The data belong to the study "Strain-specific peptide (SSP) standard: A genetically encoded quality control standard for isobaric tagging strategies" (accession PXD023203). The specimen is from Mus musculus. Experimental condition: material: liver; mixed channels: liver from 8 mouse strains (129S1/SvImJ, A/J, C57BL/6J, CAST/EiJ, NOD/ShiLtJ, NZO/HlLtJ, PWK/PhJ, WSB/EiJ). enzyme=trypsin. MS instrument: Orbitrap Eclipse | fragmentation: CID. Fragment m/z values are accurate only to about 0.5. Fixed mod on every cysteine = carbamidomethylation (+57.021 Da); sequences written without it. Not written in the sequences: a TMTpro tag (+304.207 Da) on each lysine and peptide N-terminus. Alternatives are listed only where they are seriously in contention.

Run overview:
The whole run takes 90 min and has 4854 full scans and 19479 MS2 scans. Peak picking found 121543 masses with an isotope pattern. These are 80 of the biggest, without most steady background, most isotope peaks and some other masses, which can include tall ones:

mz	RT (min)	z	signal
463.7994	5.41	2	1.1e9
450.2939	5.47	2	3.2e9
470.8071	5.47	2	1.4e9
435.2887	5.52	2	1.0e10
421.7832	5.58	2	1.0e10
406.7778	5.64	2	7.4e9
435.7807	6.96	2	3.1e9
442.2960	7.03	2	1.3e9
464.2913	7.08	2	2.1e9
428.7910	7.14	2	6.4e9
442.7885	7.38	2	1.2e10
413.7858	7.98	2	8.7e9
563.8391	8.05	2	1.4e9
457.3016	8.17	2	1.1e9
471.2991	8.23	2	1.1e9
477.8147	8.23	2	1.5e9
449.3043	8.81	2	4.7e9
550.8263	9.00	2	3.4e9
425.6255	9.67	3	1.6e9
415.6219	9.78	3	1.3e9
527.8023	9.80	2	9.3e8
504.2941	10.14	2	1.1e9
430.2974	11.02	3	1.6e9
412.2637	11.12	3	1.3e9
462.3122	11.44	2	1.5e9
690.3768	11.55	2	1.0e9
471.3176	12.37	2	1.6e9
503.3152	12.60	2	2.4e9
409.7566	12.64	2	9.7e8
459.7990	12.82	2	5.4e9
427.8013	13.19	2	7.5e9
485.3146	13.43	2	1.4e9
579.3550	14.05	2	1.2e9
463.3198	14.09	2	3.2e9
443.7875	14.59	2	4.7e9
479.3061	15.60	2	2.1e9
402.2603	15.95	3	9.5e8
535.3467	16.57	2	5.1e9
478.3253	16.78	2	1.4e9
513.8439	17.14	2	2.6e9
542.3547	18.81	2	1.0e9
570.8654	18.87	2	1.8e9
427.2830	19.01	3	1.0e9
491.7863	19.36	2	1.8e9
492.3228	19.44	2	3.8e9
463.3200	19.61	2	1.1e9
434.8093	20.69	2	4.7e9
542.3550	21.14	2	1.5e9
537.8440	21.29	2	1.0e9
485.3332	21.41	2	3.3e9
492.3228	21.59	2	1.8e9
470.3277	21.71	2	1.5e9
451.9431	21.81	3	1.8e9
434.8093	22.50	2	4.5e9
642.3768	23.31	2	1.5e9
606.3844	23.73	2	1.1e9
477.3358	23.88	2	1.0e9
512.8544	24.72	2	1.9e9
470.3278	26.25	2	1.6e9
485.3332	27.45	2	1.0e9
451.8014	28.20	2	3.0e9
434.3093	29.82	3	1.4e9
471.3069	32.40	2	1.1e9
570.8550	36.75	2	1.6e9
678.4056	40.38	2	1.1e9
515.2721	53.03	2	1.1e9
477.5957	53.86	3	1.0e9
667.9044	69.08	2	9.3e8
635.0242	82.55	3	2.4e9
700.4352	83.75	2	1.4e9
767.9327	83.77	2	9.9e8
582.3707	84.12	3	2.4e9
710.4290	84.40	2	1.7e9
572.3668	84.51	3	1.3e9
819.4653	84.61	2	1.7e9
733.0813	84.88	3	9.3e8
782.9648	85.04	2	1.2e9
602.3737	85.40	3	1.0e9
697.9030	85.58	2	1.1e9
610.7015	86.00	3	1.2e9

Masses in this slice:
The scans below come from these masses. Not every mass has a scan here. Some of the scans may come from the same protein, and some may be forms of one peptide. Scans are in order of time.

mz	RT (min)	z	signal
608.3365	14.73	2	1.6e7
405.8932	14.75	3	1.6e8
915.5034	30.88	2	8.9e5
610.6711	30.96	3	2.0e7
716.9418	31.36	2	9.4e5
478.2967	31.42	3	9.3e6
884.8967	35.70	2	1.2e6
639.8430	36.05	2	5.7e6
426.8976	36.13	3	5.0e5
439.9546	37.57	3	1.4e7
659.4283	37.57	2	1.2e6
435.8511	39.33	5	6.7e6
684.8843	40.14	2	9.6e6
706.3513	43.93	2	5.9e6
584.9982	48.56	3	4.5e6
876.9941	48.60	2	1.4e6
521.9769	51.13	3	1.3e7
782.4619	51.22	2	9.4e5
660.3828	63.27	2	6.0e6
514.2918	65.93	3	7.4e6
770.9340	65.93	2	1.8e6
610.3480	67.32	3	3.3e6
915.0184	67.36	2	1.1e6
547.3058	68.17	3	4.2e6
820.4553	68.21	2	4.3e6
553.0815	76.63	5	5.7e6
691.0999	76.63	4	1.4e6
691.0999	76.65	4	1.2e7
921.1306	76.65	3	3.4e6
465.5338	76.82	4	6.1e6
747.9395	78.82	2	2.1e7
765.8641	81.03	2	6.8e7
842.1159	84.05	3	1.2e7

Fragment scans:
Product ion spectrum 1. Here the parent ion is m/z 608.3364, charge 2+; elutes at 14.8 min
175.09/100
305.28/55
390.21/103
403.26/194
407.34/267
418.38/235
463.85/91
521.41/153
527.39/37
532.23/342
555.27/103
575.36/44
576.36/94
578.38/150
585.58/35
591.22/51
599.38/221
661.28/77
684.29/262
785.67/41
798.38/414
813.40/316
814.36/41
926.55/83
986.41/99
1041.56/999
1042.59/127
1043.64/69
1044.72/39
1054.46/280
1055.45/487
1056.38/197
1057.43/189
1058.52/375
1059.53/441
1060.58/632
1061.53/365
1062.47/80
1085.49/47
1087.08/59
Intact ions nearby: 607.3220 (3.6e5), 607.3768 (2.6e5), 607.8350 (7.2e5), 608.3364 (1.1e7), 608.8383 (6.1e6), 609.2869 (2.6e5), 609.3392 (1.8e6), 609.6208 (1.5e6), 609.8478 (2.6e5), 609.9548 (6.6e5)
ID: LHEEIDR
Assignment confidence: high
Could also be: none close
Assignments: y1 = 175.09 | y3 = 403.26 | y4 = 532.23 | y5 = 661.28 | y6 = 798.38 | b1 = 418.38 | b2 = 555.27 | b3 = 684.29 | b4 = 813.40 | b4^2 = 407.34 | b5 = 926.55 | b5^2 = 463.85 | b6 = 1041.56 | b6^2 = 521.41 | a1 = 390.21 | a2 = 527.39 | parent-H2O^2 = 599.38 | b4 isotope = 814.36 | b6 isotope = 1042.59

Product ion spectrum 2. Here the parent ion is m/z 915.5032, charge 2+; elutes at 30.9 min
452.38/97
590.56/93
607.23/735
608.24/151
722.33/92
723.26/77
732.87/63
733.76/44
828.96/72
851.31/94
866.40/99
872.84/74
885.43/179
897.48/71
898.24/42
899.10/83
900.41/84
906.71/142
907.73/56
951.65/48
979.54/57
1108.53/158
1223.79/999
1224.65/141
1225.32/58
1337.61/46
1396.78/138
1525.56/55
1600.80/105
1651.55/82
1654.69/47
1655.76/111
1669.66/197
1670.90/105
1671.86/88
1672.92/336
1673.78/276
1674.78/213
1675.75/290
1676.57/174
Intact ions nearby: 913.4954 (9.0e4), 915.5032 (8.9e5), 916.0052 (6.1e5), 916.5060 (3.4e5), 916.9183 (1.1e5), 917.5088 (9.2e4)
ID: EKIEDNGNFR
Assignment confidence: high
Could also be: none close
Assignments: y5 = 607.23 | y6 = 722.33 | y7 = 851.31 | y9 = 1396.78 | b2 = 866.40 | b3 = 979.54 | b4 = 1108.53 | b5 = 1223.79 | b6 = 1337.61 | b9 = 1655.76 | a3 = 951.65 | parent-H2O^2 = 906.71 | y5 isotope = 608.24 | b5 isotope = 1224.65

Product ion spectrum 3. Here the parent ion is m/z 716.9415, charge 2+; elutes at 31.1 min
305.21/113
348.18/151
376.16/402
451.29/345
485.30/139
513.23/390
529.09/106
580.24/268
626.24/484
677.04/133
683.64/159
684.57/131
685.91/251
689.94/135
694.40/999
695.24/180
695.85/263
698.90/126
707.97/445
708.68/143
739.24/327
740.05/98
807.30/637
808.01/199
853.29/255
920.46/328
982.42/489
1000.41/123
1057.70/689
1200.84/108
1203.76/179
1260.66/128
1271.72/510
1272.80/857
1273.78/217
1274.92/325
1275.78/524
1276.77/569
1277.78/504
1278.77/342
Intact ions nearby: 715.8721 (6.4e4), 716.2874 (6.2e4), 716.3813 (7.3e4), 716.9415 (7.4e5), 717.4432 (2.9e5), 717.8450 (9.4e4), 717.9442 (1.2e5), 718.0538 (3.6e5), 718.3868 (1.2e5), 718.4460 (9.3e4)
ID: AHLINEK
Assignment confidence: high
Could also be: none close
Assignments: y1 = 451.29 | y2 = 580.24 | y3 = 694.40 | y4 = 807.30 | y5 = 920.46 | y6 = 1057.70 | y6^2 = 529.09 | b1 = 376.16 | b2 = 513.23 | b3 = 626.24 | b4 = 739.24 | b5 = 853.29 | b6 = 982.42 | a1 = 348.18 | a2 = 485.30 | parent-H2O^2 = 707.97 | parent-NH3^2 = 708.68 | y3 isotope = 695.24 | b4 isotope = 740.05

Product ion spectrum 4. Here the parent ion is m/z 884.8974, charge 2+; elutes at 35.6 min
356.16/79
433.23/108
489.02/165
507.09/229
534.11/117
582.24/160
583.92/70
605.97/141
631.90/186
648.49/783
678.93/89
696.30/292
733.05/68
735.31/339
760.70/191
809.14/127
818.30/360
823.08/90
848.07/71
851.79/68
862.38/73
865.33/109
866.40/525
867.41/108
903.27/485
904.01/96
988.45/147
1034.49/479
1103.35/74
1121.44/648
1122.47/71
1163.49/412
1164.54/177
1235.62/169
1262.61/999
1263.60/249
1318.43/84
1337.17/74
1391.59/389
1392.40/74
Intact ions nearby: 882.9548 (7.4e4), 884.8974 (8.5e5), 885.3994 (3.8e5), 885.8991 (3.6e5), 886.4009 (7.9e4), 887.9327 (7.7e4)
ID: QTNPSAMEVEEDD
Assignment confidence: high
Could also be: none close
Assignments: y4 = 507.09 | y5 = 605.97 | y6 = 735.31 | y7 = 866.40 | y10 = 1121.44 | y11 = 1235.62 | b1 = 433.23 | b2 = 534.11 | b3 = 648.49 | b6 = 903.27 | b7 = 1034.49 | b8 = 1163.49 | b9 = 1262.61 | b10 = 1391.59 | y4-H2O = 489.02 | y7-H2O = 848.07 | y10-H2O = 1103.35 | y12-H2O = 1318.43 | y7 isotope = 867.41 | y10 isotope = 1122.47 | b8 isotope = 1164.54 | b9 isotope = 1263.60 | b10 isotope = 1392.40

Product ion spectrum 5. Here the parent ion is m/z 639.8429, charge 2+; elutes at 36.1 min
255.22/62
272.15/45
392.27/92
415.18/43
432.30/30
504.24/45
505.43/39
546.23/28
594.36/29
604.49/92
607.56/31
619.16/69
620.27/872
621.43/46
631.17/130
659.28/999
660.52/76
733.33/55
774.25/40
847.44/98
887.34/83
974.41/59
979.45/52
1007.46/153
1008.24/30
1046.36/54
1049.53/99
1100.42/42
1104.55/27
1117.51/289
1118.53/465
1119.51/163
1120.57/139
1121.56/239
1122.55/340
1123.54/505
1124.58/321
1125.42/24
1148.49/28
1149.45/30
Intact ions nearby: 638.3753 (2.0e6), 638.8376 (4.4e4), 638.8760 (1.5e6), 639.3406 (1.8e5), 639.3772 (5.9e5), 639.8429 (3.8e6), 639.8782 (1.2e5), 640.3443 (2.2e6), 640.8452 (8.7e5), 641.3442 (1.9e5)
ID: SLDINCPR
Assignment confidence: high
Could also be: none close
Assignments: y2 = 272.15 | y3 = 432.30 | y4 = 546.23 | y5 = 659.28 | y6 = 774.25 | y7 = 887.34 | b1 = 392.27 | b3 = 620.27 | b4 = 733.33 | b5 = 847.44 | b6 = 1007.46 | b7 = 1104.55 | y2-NH3 = 255.22 | y3-NH3 = 415.18 | a6 = 979.45 | b3 isotope = 621.43

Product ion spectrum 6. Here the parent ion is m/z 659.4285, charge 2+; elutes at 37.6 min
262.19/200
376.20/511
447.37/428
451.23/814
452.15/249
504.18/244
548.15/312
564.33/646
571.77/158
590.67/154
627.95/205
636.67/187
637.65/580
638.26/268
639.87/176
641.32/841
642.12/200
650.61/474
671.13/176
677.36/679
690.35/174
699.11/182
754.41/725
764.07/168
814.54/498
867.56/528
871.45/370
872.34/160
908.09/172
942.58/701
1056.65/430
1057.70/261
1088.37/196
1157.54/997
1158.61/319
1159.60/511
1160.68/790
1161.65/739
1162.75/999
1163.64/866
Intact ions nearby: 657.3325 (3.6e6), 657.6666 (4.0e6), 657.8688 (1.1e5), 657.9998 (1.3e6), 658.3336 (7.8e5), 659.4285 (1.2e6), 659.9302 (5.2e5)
ID: AAGHLLK
Assignment confidence: high
Could also be: none close
Assignments: y1 = 451.23 | y2 = 564.33 | y3 = 677.36 | y4 = 814.54 | y5 = 871.45 | y6 = 942.58 | b1 = 376.20 | b2 = 447.37 | b3 = 504.18 | b4 = 641.32 | b5 = 754.41 | b6 = 867.56 | parent-H2O^2 = 650.61 | y1 isotope = 452.15 | y5 isotope = 872.34

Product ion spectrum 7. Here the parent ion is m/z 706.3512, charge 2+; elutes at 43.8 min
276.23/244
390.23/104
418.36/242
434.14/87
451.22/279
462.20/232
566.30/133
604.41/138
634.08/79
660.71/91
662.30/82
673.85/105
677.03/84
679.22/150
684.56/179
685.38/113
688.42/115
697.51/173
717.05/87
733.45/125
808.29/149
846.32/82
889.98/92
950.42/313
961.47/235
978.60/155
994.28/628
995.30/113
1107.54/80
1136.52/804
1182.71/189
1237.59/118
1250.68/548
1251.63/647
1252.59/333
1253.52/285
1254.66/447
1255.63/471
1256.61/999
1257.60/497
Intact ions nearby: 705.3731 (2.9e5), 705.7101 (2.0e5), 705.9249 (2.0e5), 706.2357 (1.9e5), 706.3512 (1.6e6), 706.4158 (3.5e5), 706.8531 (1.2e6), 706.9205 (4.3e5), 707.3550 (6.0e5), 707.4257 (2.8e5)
ID: LWGCEGETR
Assignment confidence: high
Could also be: none close
Assignments: y2 = 276.23 | y4 = 462.20 | y7 = 808.29 | y8 = 994.28 | b1 = 418.36 | b2 = 604.41 | b5 = 950.42 | b7 = 1136.52 | b8 = 1237.59 | a1 = 390.23 | parent-H2O^2 = 697.51 | y8 isotope = 995.30

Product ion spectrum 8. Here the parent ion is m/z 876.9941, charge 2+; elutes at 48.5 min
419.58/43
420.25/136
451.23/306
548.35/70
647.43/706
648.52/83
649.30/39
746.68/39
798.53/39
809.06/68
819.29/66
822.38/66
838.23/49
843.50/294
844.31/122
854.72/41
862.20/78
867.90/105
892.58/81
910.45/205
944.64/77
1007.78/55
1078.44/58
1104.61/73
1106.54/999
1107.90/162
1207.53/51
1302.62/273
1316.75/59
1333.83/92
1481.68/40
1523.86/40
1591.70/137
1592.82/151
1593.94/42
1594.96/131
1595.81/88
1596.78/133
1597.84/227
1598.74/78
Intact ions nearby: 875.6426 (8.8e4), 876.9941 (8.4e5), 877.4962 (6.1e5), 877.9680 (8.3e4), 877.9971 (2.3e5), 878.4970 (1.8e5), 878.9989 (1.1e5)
ID: DQTCTPVPVK
Assignment confidence: high
Could also be: none close
Assignments: y1 = 451.23 | y3 = 647.43 | y4 = 746.68 | y5 = 843.50 | y6 = 944.64 | y7 = 1104.61 | y9 = 1333.83 | b1 = 420.25 | b2 = 548.35 | b3 = 649.30 | b5 = 910.45 | b7 = 1106.54 | b9 = 1302.62 | y9-NH3 = 1316.75 | parent-H2O^2 = 867.90 | y3 isotope = 648.52 | y5 isotope = 844.31

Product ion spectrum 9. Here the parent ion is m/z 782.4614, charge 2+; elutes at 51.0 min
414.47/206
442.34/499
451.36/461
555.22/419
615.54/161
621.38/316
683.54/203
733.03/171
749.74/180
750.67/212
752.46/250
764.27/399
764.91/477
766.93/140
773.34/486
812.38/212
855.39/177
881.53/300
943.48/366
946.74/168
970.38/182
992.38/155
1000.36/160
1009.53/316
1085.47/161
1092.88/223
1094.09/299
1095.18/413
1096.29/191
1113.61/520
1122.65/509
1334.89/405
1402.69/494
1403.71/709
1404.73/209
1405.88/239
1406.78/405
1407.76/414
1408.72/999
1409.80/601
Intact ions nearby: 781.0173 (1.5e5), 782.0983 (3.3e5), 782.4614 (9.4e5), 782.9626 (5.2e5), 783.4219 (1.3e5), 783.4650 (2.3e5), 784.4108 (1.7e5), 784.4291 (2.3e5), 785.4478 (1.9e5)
ID: HLQEMGLK
Assignment confidence: high
Could also be: none close
Assignments: y1 = 451.36 | y3 = 621.38 | y4 = 752.46 | y5 = 881.53 | y6 = 1009.53 | y7 = 1122.65 | b1 = 442.34 | b2 = 555.22 | b3 = 683.54 | b4 = 812.38 | b5 = 943.48 | b7 = 1113.61 | parent-H2O^2 = 773.34

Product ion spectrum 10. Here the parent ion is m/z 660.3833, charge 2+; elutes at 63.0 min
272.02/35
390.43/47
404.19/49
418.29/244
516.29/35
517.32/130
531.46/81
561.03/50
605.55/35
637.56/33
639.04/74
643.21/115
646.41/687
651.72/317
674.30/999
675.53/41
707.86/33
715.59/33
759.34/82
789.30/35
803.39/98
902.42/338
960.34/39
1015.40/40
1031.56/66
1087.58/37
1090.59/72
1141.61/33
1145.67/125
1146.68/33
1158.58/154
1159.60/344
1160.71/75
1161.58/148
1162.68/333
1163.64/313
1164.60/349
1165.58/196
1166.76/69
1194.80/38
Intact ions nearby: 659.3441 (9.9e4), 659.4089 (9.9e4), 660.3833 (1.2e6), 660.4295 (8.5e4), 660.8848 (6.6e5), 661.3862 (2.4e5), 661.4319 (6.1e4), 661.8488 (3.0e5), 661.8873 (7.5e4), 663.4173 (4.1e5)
ID: IIDLSNANR
Assignment confidence: high
Could also be: none close
Assignments: y6 = 674.30 | y7 = 789.30 | y8 = 902.42 | b1 = 418.29 | b2 = 531.46 | b3 = 646.41 | b4 = 759.34 | b7 = 1031.56 | b8 = 1145.67 | parent-H2O^2 = 651.72 | b8 isotope = 1146.68

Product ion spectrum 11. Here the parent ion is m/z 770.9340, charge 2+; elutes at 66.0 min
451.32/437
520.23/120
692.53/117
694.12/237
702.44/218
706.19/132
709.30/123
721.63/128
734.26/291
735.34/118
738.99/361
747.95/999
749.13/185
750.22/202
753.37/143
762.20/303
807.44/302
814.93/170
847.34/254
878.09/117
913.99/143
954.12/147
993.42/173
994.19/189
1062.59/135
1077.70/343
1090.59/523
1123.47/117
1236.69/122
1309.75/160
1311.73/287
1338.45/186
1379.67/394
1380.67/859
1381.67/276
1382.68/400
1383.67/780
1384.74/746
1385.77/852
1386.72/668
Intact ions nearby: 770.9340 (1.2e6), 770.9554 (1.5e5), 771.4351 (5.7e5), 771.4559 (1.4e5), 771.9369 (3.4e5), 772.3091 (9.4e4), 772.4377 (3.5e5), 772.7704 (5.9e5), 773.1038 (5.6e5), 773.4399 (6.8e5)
ID: S(fo)QWLNEK
Assignment confidence: fairly high
Could also be: none close
Assignments: y1 = 451.32 | y3 = 694.12 | y4 = 807.44 | y5 = 993.42 | b3 = 734.26 | b4 = 847.34 | b6 = 1090.59 | a2 = 520.23 | a3 = 706.19 | parent-H2O^2 = 762.20 | b3 isotope = 735.34

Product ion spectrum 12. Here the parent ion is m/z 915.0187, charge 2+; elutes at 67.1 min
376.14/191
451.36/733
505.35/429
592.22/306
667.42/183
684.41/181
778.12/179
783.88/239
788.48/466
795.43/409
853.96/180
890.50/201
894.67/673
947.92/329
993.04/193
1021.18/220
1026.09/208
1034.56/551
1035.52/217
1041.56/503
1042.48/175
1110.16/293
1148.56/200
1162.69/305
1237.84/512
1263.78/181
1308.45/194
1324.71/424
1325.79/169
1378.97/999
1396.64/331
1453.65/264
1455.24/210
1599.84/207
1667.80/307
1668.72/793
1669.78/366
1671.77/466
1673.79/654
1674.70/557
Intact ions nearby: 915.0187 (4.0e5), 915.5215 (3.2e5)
ID: AESPVFVQTDK
Assignment confidence: high
Could also be: none close
Assignments: y1 = 451.36 | y3 = 667.42 | y4 = 795.43 | y5 = 894.67 | y6 = 1041.56 | y8 = 1237.84 | y9 = 1324.71 | y10 = 1453.65 | b1 = 376.14 | b2 = 505.35 | b3 = 592.22 | b5 = 788.48 | b7 = 1034.56 | b8 = 1162.69 | b9 = 1263.78 | b10 = 1378.97 | b7 isotope = 1035.52 | y6 isotope = 1042.48 | y9 isotope = 1325.79

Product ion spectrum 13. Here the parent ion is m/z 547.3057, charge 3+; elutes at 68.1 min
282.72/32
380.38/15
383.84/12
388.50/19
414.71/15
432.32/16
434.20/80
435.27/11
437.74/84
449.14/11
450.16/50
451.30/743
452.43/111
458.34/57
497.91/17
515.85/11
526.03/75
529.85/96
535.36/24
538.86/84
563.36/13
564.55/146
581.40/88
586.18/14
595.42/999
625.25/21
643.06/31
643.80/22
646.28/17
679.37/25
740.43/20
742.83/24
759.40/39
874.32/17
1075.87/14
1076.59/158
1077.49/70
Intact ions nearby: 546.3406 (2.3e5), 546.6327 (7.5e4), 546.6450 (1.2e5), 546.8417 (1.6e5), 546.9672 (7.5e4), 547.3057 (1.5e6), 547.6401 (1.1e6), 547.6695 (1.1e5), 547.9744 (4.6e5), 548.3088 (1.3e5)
ID: EPDLS(fo)SDIK
Assignment confidence: fairly high
Could also be: none close
Assignments: y1 = 451.30 | y2 = 564.55 | y2^2 = 282.72 | y3 = 679.37 | b1 = 434.20 | b3 = 646.28 | b4 = 759.40 | b5^2 = 437.74 | b7 = 1076.59 | b7^2 = 538.86 | b8^2 = 595.42 | b7-H2O^2 = 529.85 | b1 isotope = 435.27 | y1 isotope = 452.43 | b7 isotope = 1077.49

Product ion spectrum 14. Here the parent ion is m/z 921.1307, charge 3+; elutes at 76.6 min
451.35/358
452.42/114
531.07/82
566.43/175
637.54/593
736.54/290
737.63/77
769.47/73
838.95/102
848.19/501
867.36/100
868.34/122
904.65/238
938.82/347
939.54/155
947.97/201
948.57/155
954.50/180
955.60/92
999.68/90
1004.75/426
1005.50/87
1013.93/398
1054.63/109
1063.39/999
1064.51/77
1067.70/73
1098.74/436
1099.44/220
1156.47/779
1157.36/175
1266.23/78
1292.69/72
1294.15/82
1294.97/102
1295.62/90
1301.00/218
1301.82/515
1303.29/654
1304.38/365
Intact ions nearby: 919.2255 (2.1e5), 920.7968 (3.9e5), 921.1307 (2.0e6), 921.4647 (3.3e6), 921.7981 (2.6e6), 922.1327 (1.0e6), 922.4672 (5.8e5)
ID: FHTVRDEECSELSMVADK
Assignment confidence: high
Could also be: none close
Assignments: y1 = 451.35 | y2 = 566.43 | y3 = 637.54 | y4 = 736.54 | y5 = 867.36 | y6 = 954.50 | y7 = 1067.70 | b6^2 = 531.07 | b11^2 = 848.19 | b12^2 = 904.65 | b13^2 = 947.97 | b14^2 = 1013.93 | b15^2 = 1063.39 | b16^2 = 1098.74 | b17^2 = 1156.47 | b11-H2O^2 = 838.95 | b14-H2O^2 = 1004.75 | y4 isotope = 737.63 | y6 isotope = 955.60

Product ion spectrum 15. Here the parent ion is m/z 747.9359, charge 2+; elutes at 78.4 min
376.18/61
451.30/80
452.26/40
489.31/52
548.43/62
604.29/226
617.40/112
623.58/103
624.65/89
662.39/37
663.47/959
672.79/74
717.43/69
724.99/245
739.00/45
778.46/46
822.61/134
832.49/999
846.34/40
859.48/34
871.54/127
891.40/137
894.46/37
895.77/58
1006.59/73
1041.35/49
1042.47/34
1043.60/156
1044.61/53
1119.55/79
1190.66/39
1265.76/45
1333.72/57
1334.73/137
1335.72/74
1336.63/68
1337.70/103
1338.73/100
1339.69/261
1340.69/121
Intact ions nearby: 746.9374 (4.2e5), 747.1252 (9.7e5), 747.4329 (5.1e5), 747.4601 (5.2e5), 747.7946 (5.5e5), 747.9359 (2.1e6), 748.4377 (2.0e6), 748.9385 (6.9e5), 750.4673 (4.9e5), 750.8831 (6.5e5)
ID: ALDIDDPK
Assignment confidence: high
Could also be: none close
Assignments: y1 = 451.30 | y2 = 548.43 | y3 = 663.47 | y4 = 778.46 | y5 = 891.40 | y6 = 1006.59 | y7 = 1119.55 | b1 = 376.18 | b2 = 489.31 | b3 = 604.29 | b4 = 717.43 | b5 = 832.49 | parent-H2O^2 = 739.00

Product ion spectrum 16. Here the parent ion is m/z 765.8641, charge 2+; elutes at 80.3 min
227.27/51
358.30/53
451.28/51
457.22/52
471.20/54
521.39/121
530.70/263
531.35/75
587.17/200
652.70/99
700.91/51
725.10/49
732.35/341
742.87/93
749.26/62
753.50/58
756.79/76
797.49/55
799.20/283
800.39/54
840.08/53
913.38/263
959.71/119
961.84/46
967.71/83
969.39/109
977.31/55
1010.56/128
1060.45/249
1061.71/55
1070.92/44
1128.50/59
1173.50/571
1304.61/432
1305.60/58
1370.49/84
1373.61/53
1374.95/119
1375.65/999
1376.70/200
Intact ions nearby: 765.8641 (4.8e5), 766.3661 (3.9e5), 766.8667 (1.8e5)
ID: TDYDNFLMAH
Assignment confidence: high
Could also be: none close
Assignments: y2 = 227.27 | y4 = 471.20 | y6 = 732.35 | y8 = 1010.56 | b2 = 521.39 | b4 = 799.20 | b5 = 913.38 | b6 = 1060.45 | b7 = 1173.50 | b8 = 1304.61 | b9 = 1375.65 | parent-H2O^2 = 756.79 | b4 isotope = 800.39 | b8 isotope = 1305.60 | b9 isotope = 1376.70

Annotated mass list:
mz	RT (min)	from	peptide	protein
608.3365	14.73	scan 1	LHEEIDR	Cyp2e1
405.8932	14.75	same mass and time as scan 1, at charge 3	LHEEIDR	Cyp2e1
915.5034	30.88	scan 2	EKIEDNGNFR	Mup11 (or a close relative)
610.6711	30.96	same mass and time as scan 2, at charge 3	EKIEDNGNFR	Mup11 (or a close relative)
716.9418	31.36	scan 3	AHLINEK	Mup11 (or a close relative)
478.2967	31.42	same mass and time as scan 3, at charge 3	AHLINEK	Mup11 (or a close relative)
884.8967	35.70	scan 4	QTNPSAMEVEEDD	Vcp
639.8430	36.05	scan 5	SLDINCPR	Cyp2e1
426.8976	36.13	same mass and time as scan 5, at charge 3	SLDINCPR	Cyp2e1
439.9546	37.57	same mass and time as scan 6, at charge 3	AAGHLLK	Mettl26
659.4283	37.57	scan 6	AAGHLLK	Mettl26
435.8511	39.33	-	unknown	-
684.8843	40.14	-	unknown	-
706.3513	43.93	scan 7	LWGCEGETR	Agxt
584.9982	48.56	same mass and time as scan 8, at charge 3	DQTCTPVPVK	Dpys
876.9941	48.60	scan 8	DQTCTPVPVK	Dpys
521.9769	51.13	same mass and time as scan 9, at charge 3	HLQEMGLK	Agxt
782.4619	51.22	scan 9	HLQEMGLK	Agxt
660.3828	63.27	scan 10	IIDLSNANR	Mup11 (or a close relative)
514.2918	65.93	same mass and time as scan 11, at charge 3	S(fo)QWLNEK	Gstm1 (or a close relative)
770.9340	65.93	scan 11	S(fo)QWLNEK	Gstm1 (or a close relative)
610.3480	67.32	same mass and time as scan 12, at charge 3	AESPVFVQTDK	Pzp
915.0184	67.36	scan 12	AESPVFVQTDK	Pzp
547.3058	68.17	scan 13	EPDLS(fo)SDIK	Mup11 (or a close relative)
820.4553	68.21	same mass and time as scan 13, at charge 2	EPDLS(fo)SDIK	Mup11 (or a close relative)
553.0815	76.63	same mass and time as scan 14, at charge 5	FHTVRDEECSELSMVADK	Mup11 (or a close relative)
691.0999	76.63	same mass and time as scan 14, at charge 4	FHTVRDEECSELSMVADK	Mup11 (or a close relative)
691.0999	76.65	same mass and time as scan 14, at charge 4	FHTVRDEECSELSMVADK	Mup11 (or a close relative)
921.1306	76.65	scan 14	FHTVRDEECSELSMVADK	Mup11 (or a close relative)
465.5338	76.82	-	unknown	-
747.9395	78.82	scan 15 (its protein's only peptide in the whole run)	ALDIDDPK	Tex13c3 (rests on one peptide)
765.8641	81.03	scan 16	TDYDNFLMAH	Mup11 (or a close relative)
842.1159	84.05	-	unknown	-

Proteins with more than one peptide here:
- Scans 1 and 5: 2 peptides of Cytochrome P450 2E1 (Cyp2e1, Q05421). These scans cover residues 256-263 and 325-331 of its 493 residues.
- Scans 2, 3, 10, 13, 14 and 16: 6 peptides of Major urinary protein 11 (Mup11, P04938). These scans cover residues 49-58, 75-92, 114-128, 142-150 and 167-175 of its 181 residues. Each could also come from a close relative.
- Scans 7 and 9: 2 peptides of Alanine--glyoxylate aminotransferase (Agxt, O35423). These scans cover residues 272-280 and 323-330 of its 414 residues.